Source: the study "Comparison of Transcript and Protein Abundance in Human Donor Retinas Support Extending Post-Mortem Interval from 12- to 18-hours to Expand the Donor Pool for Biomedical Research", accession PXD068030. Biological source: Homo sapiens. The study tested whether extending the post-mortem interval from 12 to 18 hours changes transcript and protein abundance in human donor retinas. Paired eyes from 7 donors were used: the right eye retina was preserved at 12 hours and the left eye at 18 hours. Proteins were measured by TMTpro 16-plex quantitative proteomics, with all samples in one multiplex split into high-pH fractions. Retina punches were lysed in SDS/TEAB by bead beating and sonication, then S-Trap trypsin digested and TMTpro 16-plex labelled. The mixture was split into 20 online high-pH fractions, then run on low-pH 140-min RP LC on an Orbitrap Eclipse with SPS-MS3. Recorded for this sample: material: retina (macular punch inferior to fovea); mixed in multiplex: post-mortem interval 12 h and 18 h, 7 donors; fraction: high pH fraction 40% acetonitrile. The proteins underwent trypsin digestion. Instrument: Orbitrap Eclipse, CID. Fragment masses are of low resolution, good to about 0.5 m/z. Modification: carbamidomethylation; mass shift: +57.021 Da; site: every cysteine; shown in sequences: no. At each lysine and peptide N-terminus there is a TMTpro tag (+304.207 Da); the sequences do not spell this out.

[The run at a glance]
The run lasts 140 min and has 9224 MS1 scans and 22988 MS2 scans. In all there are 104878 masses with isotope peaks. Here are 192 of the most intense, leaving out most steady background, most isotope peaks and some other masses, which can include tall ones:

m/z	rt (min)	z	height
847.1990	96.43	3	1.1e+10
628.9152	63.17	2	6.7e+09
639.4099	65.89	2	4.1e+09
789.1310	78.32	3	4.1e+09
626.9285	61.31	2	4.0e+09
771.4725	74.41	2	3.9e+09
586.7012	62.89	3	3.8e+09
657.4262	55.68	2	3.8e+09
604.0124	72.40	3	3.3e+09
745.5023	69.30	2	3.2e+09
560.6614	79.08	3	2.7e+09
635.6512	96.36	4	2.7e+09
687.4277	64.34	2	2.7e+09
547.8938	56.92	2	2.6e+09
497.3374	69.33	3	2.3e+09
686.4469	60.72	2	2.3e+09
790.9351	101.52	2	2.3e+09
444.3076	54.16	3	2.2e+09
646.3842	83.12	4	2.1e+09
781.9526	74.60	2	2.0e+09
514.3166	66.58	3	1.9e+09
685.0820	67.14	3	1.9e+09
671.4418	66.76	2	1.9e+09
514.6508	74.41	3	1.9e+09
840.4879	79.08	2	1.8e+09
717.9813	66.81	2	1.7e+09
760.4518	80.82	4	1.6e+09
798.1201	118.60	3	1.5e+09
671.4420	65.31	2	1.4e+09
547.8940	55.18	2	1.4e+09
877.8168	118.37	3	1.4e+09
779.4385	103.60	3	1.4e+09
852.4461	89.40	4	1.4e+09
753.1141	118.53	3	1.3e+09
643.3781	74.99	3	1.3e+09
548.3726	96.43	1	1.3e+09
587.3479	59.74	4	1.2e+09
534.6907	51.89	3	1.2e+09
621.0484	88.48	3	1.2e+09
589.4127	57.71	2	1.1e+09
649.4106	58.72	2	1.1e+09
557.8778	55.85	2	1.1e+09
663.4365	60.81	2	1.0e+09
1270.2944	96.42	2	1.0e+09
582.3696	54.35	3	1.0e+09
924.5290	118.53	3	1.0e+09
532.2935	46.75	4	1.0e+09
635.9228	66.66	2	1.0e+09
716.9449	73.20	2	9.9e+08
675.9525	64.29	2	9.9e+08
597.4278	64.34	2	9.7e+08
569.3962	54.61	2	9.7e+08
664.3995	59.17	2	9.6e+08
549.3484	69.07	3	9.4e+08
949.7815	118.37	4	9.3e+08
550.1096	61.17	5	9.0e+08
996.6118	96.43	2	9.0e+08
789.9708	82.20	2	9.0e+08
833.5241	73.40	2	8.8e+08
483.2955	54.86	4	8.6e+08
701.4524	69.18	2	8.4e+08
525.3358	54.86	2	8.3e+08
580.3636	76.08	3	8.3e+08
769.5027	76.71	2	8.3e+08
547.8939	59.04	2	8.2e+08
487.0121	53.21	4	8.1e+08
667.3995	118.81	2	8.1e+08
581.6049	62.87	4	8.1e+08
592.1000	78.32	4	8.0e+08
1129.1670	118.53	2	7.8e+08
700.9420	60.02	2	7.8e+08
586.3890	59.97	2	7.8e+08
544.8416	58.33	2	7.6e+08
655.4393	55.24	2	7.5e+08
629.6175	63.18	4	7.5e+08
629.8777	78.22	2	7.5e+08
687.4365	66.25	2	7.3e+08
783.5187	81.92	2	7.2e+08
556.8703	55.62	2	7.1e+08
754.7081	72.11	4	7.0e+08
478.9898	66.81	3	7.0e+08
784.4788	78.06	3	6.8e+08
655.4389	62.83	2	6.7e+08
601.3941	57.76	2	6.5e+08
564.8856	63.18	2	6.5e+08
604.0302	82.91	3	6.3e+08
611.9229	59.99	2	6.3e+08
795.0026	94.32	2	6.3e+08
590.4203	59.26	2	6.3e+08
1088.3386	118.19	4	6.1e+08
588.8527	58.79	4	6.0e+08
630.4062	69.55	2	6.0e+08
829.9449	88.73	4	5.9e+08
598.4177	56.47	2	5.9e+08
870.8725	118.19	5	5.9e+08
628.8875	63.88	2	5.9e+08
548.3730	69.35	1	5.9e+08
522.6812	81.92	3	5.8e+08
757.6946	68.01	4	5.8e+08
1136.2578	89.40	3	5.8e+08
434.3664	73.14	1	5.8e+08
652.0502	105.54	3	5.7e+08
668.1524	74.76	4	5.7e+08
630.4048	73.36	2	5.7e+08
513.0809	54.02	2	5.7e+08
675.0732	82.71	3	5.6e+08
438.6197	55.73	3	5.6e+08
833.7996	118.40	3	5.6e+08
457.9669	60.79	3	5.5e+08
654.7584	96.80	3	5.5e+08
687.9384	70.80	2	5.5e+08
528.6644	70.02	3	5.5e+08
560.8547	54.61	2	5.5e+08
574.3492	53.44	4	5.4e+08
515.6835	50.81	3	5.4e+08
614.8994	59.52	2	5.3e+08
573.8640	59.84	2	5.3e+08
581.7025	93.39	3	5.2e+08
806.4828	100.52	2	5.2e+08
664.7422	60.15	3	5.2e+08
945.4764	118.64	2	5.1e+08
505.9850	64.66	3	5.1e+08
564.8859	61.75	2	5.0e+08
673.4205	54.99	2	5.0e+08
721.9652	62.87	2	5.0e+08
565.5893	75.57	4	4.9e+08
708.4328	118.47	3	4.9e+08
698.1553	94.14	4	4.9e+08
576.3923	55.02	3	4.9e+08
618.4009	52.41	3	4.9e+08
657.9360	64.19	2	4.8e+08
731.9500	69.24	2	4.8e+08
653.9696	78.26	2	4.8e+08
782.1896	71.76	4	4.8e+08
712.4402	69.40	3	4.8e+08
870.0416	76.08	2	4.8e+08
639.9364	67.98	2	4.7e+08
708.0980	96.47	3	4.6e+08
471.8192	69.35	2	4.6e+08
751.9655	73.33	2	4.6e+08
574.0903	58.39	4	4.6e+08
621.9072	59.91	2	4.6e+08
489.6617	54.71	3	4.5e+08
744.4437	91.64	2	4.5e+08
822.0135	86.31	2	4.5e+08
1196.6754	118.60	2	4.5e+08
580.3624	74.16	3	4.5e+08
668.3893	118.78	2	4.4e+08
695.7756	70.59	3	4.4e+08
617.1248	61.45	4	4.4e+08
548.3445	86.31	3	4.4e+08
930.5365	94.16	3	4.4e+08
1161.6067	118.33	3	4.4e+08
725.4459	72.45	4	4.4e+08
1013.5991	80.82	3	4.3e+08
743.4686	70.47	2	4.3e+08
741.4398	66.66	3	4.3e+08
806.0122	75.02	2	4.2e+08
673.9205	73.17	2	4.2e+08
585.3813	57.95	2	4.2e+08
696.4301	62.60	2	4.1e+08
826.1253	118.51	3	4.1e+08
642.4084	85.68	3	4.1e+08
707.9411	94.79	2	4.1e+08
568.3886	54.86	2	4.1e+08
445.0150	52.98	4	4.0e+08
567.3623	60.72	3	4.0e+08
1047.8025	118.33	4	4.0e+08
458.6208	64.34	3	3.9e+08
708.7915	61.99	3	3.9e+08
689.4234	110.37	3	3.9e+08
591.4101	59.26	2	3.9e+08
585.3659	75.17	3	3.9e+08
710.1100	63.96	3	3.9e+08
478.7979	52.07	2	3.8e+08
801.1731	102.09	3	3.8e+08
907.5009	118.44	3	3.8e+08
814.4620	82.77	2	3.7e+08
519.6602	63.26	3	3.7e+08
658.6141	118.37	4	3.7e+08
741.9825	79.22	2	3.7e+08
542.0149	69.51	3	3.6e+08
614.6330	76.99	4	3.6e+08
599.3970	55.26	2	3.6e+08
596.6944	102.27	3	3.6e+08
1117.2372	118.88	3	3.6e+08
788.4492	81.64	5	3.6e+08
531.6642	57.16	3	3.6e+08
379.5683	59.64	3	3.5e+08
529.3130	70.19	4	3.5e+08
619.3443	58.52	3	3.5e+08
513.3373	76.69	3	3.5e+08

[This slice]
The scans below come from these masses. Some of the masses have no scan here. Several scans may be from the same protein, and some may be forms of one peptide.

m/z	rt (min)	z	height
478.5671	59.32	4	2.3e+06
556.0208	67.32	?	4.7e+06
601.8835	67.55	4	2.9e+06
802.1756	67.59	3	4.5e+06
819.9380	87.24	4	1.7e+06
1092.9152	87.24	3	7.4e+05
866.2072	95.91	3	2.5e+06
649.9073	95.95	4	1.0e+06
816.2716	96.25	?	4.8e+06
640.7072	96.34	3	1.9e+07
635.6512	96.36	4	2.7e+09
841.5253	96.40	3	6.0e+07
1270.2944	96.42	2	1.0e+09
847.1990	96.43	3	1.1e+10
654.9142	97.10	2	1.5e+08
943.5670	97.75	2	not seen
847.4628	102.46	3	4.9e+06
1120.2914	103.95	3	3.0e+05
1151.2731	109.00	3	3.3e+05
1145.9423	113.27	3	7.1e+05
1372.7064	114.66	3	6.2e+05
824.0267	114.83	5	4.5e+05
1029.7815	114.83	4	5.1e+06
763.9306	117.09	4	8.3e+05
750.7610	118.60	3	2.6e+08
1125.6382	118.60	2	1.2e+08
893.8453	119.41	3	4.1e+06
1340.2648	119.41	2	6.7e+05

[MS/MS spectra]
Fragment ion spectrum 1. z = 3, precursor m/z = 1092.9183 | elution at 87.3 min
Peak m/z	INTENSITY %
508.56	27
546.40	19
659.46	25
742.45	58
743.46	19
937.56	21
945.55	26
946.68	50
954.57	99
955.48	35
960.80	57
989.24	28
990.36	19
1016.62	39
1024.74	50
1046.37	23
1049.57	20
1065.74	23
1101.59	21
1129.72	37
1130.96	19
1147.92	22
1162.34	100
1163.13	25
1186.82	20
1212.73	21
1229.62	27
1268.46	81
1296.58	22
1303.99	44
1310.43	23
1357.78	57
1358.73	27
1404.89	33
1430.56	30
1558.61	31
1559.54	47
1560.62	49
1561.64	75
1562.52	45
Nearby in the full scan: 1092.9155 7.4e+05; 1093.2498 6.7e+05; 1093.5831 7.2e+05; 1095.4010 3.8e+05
Peak annotations: 742.45 -> y(4), 954.57 -> y(6) +PD, 1101.59 -> y(7) +F, 1229.62 -> y(8) +Q, 1357.78 -> y(10) +GA, 1046.37 -> y(17)++, 1430.56 -> y(27)++, 546.40 -> b(3) +LGA, 659.46 -> b(4) +L, 945.55 -> b(8), 1016.62 -> b(9) +A, 1129.72 -> b(10) +L, 1186.82 -> b(11) +G, 1404.89 -> b(13) +FA, 960.80 -> b(18)++, 989.24 -> b(19)++ +G, 1024.74 -> b(20)++ +A, 1162.34 -> b(22)++ +QF, 1268.46 -> b(24)++ +PD, 1303.99 -> b(25)++ +A, 1212.73 -> y(8)-NH3, 1065.74 -> y(18)-H2O++, 743.46 -> y(4) isotope, 955.48 -> y(6) isotope, 1358.73 -> y(10) isotope
Best hit: LGALSGAAALGFASYGAHGAQFPDAYGK
Assignment confidence: almost certain
Protein: Transmembrane protein 256 (TMEM256, Q8N2U0)

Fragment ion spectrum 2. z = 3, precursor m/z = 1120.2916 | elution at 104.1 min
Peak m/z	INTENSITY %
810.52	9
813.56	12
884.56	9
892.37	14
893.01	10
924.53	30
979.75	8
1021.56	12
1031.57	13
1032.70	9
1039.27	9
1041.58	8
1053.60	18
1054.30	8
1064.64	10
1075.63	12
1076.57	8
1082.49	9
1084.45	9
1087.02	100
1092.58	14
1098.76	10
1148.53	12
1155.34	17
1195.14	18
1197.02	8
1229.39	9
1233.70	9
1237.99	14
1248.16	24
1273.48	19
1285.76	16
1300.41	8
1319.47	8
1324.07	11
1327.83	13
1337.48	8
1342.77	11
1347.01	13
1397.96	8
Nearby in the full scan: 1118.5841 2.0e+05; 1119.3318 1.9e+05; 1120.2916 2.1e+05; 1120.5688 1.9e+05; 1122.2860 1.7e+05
Peak annotations: 813.56 -> y(4), 884.56 -> y(5) +A, 1031.57 -> y(6) +F, 1039.27 -> y(15)++, 1082.49 -> y(16)++ +S, 1237.99 -> b(16)++, 1273.48 -> b(17)++ +A, 1347.01 -> b(18)++ +F, 1098.76 -> b(14)-H2O++, 1155.34 -> b(15)-H2O++, 1032.70 -> y(6) isotope
Best hit: KQDTISPEFEPVFSLFAFTNK via the M+1 peak
Assignment confidence: highly likely
Protein: Elongator complex protein 2 (ELP2, Q6IA86)

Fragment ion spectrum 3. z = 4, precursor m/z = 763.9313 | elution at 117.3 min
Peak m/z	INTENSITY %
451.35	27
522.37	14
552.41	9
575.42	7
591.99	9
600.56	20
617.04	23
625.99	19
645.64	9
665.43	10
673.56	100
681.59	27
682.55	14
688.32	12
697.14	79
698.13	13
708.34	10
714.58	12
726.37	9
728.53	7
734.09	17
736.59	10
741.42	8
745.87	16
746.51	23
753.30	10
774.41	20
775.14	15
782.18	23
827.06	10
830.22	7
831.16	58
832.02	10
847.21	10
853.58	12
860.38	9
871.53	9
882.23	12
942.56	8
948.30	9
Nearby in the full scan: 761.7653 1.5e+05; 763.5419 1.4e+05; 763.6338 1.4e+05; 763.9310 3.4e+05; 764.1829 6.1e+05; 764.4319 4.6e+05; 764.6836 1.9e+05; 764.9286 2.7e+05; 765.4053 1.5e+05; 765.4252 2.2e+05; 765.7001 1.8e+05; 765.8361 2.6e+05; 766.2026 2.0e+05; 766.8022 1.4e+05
Peak annotations: 451.35 -> y(1) +K, 522.37 -> y(2) +A, 708.34 -> y(3) +W, 871.53 -> y(4) +Y, 697.14 -> y(9)++, 782.18 -> y(11)++ +GL, 882.23 -> y(13)++ +AE, 575.42 -> b(3) +GNV, 688.32 -> b(4) +L, 745.87 -> b(11)++, 774.41 -> b(12)++ +G, 831.16 -> b(13)++ +L
Best hit: GNVLSLECIAEGLPTPIIYWAK
Assignment confidence: almost certain
Protein: Neuronal cell adhesion molecule (NRCAM, Q92823)

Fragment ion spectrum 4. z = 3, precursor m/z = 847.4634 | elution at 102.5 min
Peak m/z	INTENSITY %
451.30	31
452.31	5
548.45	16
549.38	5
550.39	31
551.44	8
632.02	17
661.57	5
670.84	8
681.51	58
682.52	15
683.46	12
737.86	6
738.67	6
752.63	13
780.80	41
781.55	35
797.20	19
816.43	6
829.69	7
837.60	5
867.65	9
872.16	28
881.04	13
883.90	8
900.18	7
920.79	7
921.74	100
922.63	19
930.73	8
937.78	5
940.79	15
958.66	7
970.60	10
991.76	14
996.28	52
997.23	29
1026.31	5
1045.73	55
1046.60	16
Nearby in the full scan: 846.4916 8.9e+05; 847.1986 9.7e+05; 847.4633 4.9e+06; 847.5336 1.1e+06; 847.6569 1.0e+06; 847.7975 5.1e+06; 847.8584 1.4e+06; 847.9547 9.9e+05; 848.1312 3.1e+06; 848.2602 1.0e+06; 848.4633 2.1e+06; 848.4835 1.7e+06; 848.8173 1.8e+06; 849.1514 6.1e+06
Peak annotations: 451.30 -> y(1) +K, 550.39 -> y(2) +V, 681.51 -> y(3) +M, 867.65 -> y(5) +SV, 970.60 -> b(6), 670.84 -> b(9)++ +LQE, 752.63 -> b(10)++ +Y, 837.60 -> b(12)++ +GL, 881.04 -> b(13)++ +S, 930.73 -> b(14)++ +V, 996.28 -> b(15)++ +M, 1045.73 -> b(16)++ +V, 872.16 -> b(13)-H2O++, 921.74 -> b(14)-H2O++, 780.80 -> y(4) or b(11)++, 452.31 -> y(1) isotope, 551.44 -> y(2) isotope, 682.52 -> y(3) isotope
Best hit: SCLTGFLQEYGLSVMVK
Assignment confidence: highly likely
Protein: NEDD8-activating enzyme E1 regulatory subunit (NAE1, Q13564)

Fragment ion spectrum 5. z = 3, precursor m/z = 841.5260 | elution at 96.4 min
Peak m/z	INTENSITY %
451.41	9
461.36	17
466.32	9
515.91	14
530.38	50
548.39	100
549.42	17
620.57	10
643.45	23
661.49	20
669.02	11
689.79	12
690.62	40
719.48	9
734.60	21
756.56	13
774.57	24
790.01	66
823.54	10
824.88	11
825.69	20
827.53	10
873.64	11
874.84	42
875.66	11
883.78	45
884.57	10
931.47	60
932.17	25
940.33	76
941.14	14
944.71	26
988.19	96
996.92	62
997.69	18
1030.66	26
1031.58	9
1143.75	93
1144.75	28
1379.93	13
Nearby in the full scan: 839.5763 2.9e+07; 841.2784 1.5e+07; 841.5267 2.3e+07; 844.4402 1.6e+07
Peak annotations: 451.41 -> y(1) +K, 548.39 -> y(2) +P, 661.49 -> y(3) +L, 774.57 -> y(4) +L, 873.64 -> y(5) +V, 944.71 -> y(6) +A, 1379.93 -> y(10), 690.62 -> y(10)++, 466.32 -> b(7)++, 1030.66 -> b(8) +V, 515.91 -> b(8)++, 1143.75 -> b(9) +L, 734.60 -> b(12)++ +PNI, 790.01 -> b(13)++ +Q[Ammonia-loss], 825.69 -> b(14)++ +A, 874.84 -> b(15)++ +V, 988.19 -> b(17)++ +LL, 530.38 -> y(2)-H2O, 643.45 -> y(3)-H2O, 756.56 -> y(4)-H2O, 669.02 -> b(11)-H2O++, 931.47 -> b(16)++ or b(7), 549.42 -> y(2) isotope, 1031.58 -> b(8) isotope, 1144.75 -> b(9) isotope
Best hit: VTIAQGGVLPNIQ[Ammonia-loss]AVLLPK
Assignment confidence: about even
Close rivals: VTIAQGGVLPN[Ammonia-loss]IQAVLLPK [less likely]
These differ only in where the modification sits.
Protein: Histone H2AX (H2AX, P16104) (or a close relative), if the peptide is right

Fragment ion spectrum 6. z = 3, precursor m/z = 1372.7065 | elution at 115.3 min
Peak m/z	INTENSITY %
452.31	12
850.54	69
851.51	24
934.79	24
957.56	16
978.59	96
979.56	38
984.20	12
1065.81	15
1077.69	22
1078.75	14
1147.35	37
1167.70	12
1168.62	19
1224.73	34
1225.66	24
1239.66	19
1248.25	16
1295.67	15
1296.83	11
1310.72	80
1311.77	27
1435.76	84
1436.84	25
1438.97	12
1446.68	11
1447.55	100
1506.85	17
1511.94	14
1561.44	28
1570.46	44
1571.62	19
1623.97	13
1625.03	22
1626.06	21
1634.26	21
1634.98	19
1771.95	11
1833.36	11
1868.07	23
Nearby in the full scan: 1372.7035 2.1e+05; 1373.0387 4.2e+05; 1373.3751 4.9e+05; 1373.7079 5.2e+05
Peak annotations: 850.54 -> y(6), 978.59 -> y(8) +GA, 1077.69 -> y(9) +V, 1224.73 -> y(10) +F, 934.79 -> y(16)++, 452.31 -> b(1) +F, 957.56 -> b(5), 1167.70 -> b(7) +PI, 1295.67 -> b(8) +Q, 1623.97 -> b(11) +TQV, 1446.68 -> b(22)++, 1634.26 -> b(26)++, 1506.85 -> b(10)-H2O, 1868.07 -> b(13)-NH3, 1625.03 -> b(26)-H2O++, 1833.36 -> b(31)++ or y(31)++, 851.51 -> y(6) isotope, 979.56 -> y(8) isotope, 1078.75 -> y(9) isotope, 1225.66 -> y(10) isotope
Best hit: FPFFNPIQTQVFNTVYNSDDNVFVGAPTGSGK
Assignment confidence: highly likely
Protein: U5 small nuclear ribonucleoprotein 200 kDa helicase (SNRNP200, O75643)

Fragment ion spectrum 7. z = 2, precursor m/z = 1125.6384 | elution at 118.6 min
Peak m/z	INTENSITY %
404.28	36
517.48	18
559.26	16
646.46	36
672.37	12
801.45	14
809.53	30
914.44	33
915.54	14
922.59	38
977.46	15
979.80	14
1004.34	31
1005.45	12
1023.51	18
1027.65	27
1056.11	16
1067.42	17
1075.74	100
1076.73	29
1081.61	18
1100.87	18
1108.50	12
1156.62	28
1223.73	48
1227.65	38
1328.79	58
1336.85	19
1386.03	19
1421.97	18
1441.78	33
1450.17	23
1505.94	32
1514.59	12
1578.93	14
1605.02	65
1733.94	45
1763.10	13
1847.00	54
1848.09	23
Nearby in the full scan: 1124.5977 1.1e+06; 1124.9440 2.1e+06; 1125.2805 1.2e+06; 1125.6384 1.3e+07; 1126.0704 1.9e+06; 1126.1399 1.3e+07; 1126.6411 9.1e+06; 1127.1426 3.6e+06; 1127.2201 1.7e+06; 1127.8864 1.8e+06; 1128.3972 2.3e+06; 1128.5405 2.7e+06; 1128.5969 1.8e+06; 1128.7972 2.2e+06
Peak annotations: 559.26 -> y(6), 672.37 -> y(7) +L, 801.45 -> y(8) +E, 914.44 -> y(9) +L, 1027.65 -> y(10) +I, 1156.62 -> y(11) +E, 1227.65 -> y(12) +A, 1328.79 -> y(13) +T, 1441.78 -> y(14) +L, 1605.02 -> y(15) +Y, 1733.94 -> y(16) +E, 1847.00 -> y(17) +L, 404.28 -> b(1) +V, 517.48 -> b(2) +L, 646.46 -> b(3) +E, 809.53 -> b(4) +Y, 922.59 -> b(5) +L, 1023.51 -> b(6) +T, 1223.73 -> b(8) +AE, 1336.85 -> b(9) +I, 1578.93 -> b(11) +LE, 1763.10 -> b(13) +LA, 1421.97 -> a(10), 915.54 -> y(9) isotope, 1848.09 -> y(17) isotope
Best hit: VLEYLTAEILELAGNAAR
Assignment confidence: almost certain
Protein: Histone H2AX (H2AX, P16104) (or a close relative)

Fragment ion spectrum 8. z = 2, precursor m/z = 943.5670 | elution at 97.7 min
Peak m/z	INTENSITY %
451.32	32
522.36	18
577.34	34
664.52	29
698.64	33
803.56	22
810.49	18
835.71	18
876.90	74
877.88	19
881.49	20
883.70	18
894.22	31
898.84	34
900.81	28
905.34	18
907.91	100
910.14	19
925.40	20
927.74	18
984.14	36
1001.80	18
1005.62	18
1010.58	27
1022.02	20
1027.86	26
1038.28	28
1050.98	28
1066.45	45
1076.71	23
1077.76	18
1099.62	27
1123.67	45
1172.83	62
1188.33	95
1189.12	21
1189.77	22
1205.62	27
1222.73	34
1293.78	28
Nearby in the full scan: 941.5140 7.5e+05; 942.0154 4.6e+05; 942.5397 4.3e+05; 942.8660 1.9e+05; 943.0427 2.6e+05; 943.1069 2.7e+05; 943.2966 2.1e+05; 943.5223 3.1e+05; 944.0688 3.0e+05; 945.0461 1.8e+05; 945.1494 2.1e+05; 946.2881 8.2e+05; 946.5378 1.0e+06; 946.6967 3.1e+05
Peak annotations: 451.32 -> y(1) +K, 522.36 -> y(2) +A, 664.52 -> y(4) +AA, 1005.62 -> y(7) +ELV, 1076.71 -> y(8) +A, 1189.77 -> y(9) +L, 810.49 -> b(5), 881.49 -> b(6) +A, 1010.58 -> b(7) +E, 1123.67 -> b(8) +L, 1222.73 -> b(9) +V, 1293.78 -> b(10) +A, 1077.76 -> y(8) isotope
Best hit: SFSALAELVAAAK
Assignment confidence: almost certain
Protein: Conserved oligomeric Golgi complex subunit 2 (COG2, Q14746)

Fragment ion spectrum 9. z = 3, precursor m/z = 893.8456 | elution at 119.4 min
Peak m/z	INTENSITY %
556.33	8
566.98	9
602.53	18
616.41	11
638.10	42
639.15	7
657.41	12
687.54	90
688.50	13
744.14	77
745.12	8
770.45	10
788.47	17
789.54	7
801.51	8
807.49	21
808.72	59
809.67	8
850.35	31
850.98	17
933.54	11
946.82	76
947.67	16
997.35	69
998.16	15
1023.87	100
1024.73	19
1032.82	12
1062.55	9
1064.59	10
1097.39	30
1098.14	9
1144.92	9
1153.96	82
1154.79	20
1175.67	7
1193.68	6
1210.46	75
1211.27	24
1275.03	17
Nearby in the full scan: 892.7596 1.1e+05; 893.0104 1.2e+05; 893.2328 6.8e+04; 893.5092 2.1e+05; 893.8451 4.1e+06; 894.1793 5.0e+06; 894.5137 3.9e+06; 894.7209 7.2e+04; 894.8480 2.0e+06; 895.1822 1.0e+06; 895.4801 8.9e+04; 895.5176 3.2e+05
Peak annotations: 616.41 -> y(5), 788.47 -> y(7) +TA, 1064.59 -> y(9) +YL, 1193.68 -> y(10) +E, 638.10 -> b(11)++, 744.14 -> b(13)++ +VL, 808.72 -> b(14)++ +E, 946.82 -> b(16)++ +YL, 997.35 -> b(17)++ +T, 1032.82 -> b(18)++ +A, 1097.39 -> b(19)++ +E, 1153.96 -> b(20)++ +I, 1210.46 -> b(21)++ +L, 1275.03 -> b(22)++ +E, 770.45 -> y(7)-H2O, 1175.67 -> y(10)-H2O, 1023.87 -> b(18)-H2O++, 1144.92 -> b(20)-H2O++, 687.54 -> y(6) or b(12)++, 789.54 -> y(7) isotope
Best hit: VGAGAPVYLAAVLEYLTAEILEL
Assignment confidence: highly likely
Protein: Histone H2AX (H2AX, P16104) (or a close relative)

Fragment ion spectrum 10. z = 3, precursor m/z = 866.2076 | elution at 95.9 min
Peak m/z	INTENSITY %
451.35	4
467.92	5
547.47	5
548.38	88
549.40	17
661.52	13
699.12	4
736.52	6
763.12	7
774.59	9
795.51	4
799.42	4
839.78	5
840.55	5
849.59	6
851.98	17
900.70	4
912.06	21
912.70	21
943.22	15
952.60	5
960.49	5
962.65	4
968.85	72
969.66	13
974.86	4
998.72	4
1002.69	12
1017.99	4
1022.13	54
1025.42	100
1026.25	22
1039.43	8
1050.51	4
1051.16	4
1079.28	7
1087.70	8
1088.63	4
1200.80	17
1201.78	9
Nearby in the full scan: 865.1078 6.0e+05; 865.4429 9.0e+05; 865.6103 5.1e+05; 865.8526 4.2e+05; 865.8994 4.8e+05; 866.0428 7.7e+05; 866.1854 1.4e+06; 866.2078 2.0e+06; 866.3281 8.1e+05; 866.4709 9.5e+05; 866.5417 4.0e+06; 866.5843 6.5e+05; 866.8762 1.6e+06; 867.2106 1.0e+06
Peak annotations: 451.35 -> y(1) +K, 548.38 -> y(2) +P, 661.52 -> y(3) +L, 774.59 -> y(4) +L, 699.12 -> y(10)++, 1087.70 -> b(9), 1200.80 -> b(10) +L, 763.12 -> b(13)++ +PNI, 912.06 -> b(16)++ +QAV, 968.85 -> b(17)++ +L, 1025.42 -> b(18)++ +L, 549.40 -> y(2) isotope, 1088.63 -> b(9) isotope, 1201.78 -> b(10) isotope
Best hit: GVTIAQGGVLPNIQAVLLPK
Assignment confidence: highly likely
Protein: Histone H2AX (H2AX, P16104) (or a close relative)

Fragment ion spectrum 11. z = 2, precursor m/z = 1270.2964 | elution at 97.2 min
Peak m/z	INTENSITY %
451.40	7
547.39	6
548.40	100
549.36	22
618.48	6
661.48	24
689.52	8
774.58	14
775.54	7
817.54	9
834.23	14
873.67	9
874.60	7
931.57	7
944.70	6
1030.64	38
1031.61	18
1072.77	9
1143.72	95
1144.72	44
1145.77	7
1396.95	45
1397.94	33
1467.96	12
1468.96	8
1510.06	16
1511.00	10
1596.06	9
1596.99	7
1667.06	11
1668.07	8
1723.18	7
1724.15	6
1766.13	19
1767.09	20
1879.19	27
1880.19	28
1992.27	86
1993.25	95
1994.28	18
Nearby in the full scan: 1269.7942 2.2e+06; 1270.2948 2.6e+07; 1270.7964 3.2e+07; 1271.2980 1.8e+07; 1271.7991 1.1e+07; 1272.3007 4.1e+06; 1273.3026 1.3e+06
Compared with scan 10, this peptide measures about 57.02 Da lighter. Recurring here: scan 10's y(1), y(2), y(3) and y(4). Shifted by that mass: scan 10's b(9) to 1030.64 (b(8) here), b(10) to 1143.72 (b(9) here).
Peak annotations: 451.40 -> y(1) +K, 548.40 -> y(2) +P, 661.48 -> y(3) +L, 774.58 -> y(4) +L, 873.67 -> y(5) +V, 944.70 -> y(6) +A, 1072.77 -> y(7) +Q, 1396.95 -> y(10) +PNI, 1510.06 -> y(11) +L, 1723.18 -> y(14) +GGV, 618.48 -> b(3) +VTI, 689.52 -> b(4) +A, 817.54 -> b(5) +Q, 874.60 -> b(6) +G, 931.57 -> b(7) +G, 1030.64 -> b(8) +V, 1143.72 -> b(9) +L, 1467.96 -> b(12) +PNI, 1596.06 -> b(13) +Q, 1667.06 -> b(14) +A, 1766.13 -> b(15) +V, 1879.19 -> b(16) +L, 1992.27 -> b(17) +L, 549.36 -> y(2) isotope, 775.54 -> y(4) isotope, 1031.61 -> b(8) isotope, 1144.72 -> b(9) isotope, 1397.94 -> y(10) isotope, 1468.96 -> b(12) isotope, 1511.00 -> y(11) isotope, 1596.99 -> b(13) isotope, 1668.07 -> b(14) isotope, 1724.15 -> y(14) isotope, 1767.09 -> b(15) isotope, 1880.19 -> b(16) isotope, 1993.25 -> b(17) isotope
Best hit: VTIAQGGVLPNIQAVLLPK
Assignment confidence: almost certain
Protein: Histone H2AX (H2AX, P16104) (or a close relative)

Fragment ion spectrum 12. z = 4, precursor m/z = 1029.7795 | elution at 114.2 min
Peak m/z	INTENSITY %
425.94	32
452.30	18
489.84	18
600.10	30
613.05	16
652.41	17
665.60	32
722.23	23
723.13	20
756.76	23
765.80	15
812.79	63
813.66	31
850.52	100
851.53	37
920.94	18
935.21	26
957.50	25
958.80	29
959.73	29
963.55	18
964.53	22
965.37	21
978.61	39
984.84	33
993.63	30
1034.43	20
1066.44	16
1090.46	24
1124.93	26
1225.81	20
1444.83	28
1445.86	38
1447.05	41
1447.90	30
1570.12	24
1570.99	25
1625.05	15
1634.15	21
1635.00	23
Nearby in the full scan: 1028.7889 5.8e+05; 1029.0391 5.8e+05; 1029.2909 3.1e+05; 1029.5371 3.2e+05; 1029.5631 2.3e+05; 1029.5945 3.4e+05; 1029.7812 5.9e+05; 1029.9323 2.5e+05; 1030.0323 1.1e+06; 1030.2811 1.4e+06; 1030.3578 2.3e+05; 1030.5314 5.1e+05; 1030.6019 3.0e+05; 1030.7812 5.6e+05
The same neutral mass as scan 6, at another charge. The peaks in common include that scan's b(1), b(5), b(22)++, b(26)++, y(6), y(8) and y(16)++.
Peak annotations: 652.41 -> y(4), 850.52 -> y(6) +PT, 425.94 -> y(6)++, 978.61 -> y(8) +GA, 489.84 -> y(8)++, 613.05 -> y(10)++ +FV, 935.21 -> y(16)++, 1066.44 -> y(18)++ +VY, 452.30 -> b(1) +F, 957.50 -> b(5), 812.79 -> b(11)++, 993.63 -> b(14)++ +FNT, 1124.93 -> b(16)++ +VY, 1447.05 -> b(22)++, 1570.12 -> b(24)++ +FV, 1634.15 -> b(26)++ +GA, 1625.05 -> b(26)-H2O++, 851.53 -> y(6) isotope
Best hit: FPFFNPIQTQVFNTVYNSDDNVFVGAPTGSGK
Assignment confidence: highly likely
Protein: U5 small nuclear ribonucleoprotein 200 kDa helicase (SNRNP200, O75643)

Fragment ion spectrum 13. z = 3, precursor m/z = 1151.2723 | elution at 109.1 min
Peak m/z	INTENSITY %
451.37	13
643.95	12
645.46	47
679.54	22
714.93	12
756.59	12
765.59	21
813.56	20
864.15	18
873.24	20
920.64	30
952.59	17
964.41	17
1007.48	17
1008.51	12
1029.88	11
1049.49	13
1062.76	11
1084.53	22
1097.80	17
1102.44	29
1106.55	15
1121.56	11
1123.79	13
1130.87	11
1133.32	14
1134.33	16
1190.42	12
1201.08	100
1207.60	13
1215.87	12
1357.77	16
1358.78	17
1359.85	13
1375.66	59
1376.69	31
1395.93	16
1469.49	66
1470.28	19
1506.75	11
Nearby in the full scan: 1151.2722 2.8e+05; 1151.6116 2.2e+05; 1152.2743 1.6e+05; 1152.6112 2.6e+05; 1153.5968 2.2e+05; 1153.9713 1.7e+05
Peak annotations: 1506.75 -> y(14), 1215.87 -> b(10), 1357.77 -> b(12) +AA, 679.54 -> b(12)++, 765.59 -> b(14)++ +AT, 873.24 -> b(16)++ +QS, 1130.87 -> b(21)++, 952.59 -> y(18)-H2O++, 1084.53 -> b(9)-H2O, 864.15 -> b(16)-H2O++, 920.64 -> b(17)-H2O++, 1121.56 -> b(21)-H2O++
Best hit: DLSAAGIGLLAAATQSLSM[Oxidation]PASLGRMN[Deamidated]QGTAR via the M+1 peak
Assignment confidence: less likely
Close rivals: DLSAAGIGLLAAATQ[Deamidated]SLSM[Oxidation]PASLGRMNQGTAR via the M+1 peak [less likely]; DLSAAGIGLLAAATQSLSM[Oxidation]PASLGRMNQ[Deamidated]GTAR via the M+1 peak [less likely]
Protein: Matrin-3 (MATR3, P43243), if the peptide is right

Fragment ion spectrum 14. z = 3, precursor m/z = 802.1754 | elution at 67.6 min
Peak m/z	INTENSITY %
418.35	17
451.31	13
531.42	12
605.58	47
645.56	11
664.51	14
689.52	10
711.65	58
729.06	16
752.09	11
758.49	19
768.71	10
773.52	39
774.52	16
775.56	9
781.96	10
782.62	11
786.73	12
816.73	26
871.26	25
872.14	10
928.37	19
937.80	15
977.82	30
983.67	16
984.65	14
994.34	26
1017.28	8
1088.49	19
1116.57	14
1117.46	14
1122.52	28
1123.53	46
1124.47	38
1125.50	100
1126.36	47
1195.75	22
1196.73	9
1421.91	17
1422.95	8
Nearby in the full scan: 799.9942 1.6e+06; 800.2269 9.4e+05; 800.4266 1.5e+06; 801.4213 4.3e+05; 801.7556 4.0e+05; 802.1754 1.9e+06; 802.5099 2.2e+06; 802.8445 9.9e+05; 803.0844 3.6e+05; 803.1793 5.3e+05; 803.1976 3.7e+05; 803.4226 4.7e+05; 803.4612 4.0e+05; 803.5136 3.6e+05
Peak annotations: 451.31 -> y(1) +K, 664.51 -> y(3) +NV, 605.58 -> y(5)++ +LK, 1421.91 -> y(7) +PD, 711.65 -> y(7)++, 816.73 -> y(9)++ +PL, 937.80 -> y(11)++ +NQ, 994.34 -> y(12)++ +I, 418.35 -> b(1) +L, 531.42 -> b(2) +I, 645.56 -> b(3) +N, 773.52 -> b(4) +Q, 983.67 -> b(6) +PL, 1195.75 -> b(8) +PD, 871.26 -> b(10)++ +LK, 928.37 -> b(11)++ +N, 977.82 -> b(12)++ +V, 774.52 -> b(4) isotope, 1196.73 -> b(8) isotope, 1422.95 -> y(7) isotope
Best hit: LINQPLPDLKNVK
Assignment confidence: almost certain
Protein: Microtubule-associated protein 2 (MAP2, P11137)

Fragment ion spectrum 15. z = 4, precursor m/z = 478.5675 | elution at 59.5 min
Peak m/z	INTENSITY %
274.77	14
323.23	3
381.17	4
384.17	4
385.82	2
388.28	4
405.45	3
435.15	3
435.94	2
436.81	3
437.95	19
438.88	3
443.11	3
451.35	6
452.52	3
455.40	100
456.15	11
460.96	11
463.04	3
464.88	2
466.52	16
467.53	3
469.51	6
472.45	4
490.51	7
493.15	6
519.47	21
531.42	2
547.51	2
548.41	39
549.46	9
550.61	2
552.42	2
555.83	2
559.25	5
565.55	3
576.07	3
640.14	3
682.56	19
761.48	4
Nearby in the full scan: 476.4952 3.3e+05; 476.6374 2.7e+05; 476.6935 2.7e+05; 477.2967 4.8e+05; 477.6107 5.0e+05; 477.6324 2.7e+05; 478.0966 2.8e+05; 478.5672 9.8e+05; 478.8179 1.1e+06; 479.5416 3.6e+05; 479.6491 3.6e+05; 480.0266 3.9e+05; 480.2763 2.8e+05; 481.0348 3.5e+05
Peak annotations: 451.35 -> y(1) +K, 548.41 -> y(2) +P, 274.77 -> y(2)++, 576.07 -> y(5)++ +LGK, 547.51 -> b(2) +EL, 761.48 -> b(4) +TL, 437.95 -> b(5)++ +L, 466.52 -> b(6)++ +G, 682.56 -> b(7)++ +K, 519.47 -> y(4)++ or a(2), 549.46 -> y(2) isotope
Best hit: ELTLLGKPK
Assignment confidence: almost certain
Protein: Transcription factor A, mitochondrial (TFAM, Q00059)

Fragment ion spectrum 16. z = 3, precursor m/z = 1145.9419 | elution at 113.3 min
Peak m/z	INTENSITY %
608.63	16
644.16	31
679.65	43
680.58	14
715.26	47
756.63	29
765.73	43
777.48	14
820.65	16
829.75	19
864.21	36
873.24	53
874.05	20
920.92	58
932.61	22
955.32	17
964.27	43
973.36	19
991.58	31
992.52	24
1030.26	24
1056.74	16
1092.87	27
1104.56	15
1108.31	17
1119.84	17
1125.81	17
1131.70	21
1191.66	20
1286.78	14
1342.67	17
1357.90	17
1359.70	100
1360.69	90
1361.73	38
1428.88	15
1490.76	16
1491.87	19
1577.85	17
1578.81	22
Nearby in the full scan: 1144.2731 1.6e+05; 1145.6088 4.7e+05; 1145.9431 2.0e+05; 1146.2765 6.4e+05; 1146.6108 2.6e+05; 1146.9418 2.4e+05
Peak annotations: 991.58 -> y(9), 1104.56 -> y(10) +L, 1191.66 -> y(11) +S, 1359.70 -> y(13) +PA, 1490.76 -> y(14) +M, 1577.85 -> y(15) +S, 932.61 -> b(7), 608.63 -> b(10)++ +GLL, 1286.78 -> b(11) +A, 644.16 -> b(11)++, 1357.90 -> b(12) +A, 679.65 -> b(12)++, 1428.88 -> b(13) +A, 715.26 -> b(13)++, 765.73 -> b(14)++ +T, 873.24 -> b(16)++ +QS, 973.36 -> b(18)++ +LS, 1342.67 -> y(13)-NH3, 864.21 -> b(16)-H2O++, 920.92 -> b(17)-H2O++, 964.27 -> b(18)-H2O++, 992.52 -> y(9) isotope, 1360.69 -> y(13) isotope
Best hit: DLSAAGIGLLAAATQSLSMPASLGRMN[Deamidated]QGTAR via the M+1 peak
Assignment confidence: about even
Close rivals: DLSAAGIGLLAAATQSLSMPASLGRMNQ[Deamidated]GTAR via the M+1 peak [less likely]; DLSAAGIGLLAAATQ[Deamidated]SLSMPASLGRMNQGTAR via the M+1 peak [less likely]
Protein: Matrin-3 (MATR3, P43243)

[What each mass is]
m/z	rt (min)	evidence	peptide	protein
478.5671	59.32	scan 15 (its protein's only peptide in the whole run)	ELTLLGKPK	TFAM (rests on one peptide)
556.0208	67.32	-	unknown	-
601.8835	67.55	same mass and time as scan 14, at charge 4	LINQPLPDLKNVK	MAP2
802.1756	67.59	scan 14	LINQPLPDLKNVK	MAP2
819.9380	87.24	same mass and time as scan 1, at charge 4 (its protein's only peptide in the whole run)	LGALSGAAALGFASYGAHGAQFPDAYGK	TMEM256 (rests on one peptide)
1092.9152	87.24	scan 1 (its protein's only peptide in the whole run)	LGALSGAAALGFASYGAHGAQFPDAYGK	TMEM256 (rests on one peptide)
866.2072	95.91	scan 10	GVTIAQGGVLPNIQAVLLPK	H2AX (or a close relative)
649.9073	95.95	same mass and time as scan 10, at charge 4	GVTIAQGGVLPNIQAVLLPK	H2AX (or a close relative)
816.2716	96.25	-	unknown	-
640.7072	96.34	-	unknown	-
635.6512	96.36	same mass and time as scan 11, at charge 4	VTIAQGGVLPNIQAVLLPK	H2AX (or a close relative)
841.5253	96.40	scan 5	VTIAQGGVLPNIQ[Ammonia-loss]AVLLPK (uncertain)	H2AX (or a close relative), if the peptide is right
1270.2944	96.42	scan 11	VTIAQGGVLPNIQAVLLPK	H2AX (or a close relative)
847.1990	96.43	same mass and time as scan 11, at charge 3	VTIAQGGVLPNIQAVLLPK	H2AX (or a close relative)
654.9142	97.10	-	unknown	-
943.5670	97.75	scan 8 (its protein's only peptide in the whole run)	SFSALAELVAAAK	COG2 (rests on one peptide)
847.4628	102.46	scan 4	SCLTGFLQEYGLSVMVK	NAE1
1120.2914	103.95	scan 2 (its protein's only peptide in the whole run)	KQDTISPEFEPVFSLFAFTNK via the M+1 peak	ELP2 (rests on one peptide)
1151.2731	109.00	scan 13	DLSAAGIGLLAAATQSLSM[Oxidation]PASLGRMN[Deamidated]QGTAR via the M+1 peak (only a guess)	MATR3, if the peptide is right
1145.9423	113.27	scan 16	DLSAAGIGLLAAATQSLSMPASLGRMN[Deamidated]QGTAR via the M+1 peak (uncertain)	MATR3
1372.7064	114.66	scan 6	FPFFNPIQTQVFNTVYNSDDNVFVGAPTGSGK	SNRNP200
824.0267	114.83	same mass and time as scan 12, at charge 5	FPFFNPIQTQVFNTVYNSDDNVFVGAPTGSGK	SNRNP200
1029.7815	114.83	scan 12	FPFFNPIQTQVFNTVYNSDDNVFVGAPTGSGK	SNRNP200
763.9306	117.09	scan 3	GNVLSLECIAEGLPTPIIYWAK	NRCAM
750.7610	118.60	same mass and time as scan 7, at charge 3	VLEYLTAEILELAGNAAR	H2AX (or a close relative)
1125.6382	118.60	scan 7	VLEYLTAEILELAGNAAR	H2AX (or a close relative)
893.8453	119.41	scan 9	VGAGAPVYLAAVLEYLTAEILEL	H2AX (or a close relative)
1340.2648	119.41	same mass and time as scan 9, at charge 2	VGAGAPVYLAAVLEYLTAEILEL	H2AX (or a close relative)

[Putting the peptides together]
- Scans 7, 9, 10 and 11: 4 peptides of Histone H2AX (H2AX, P16104). These scans cover residues 44-72 and 100-119 of its 143 residues. Each could also come from a close relative. Scan 5 may belong here too.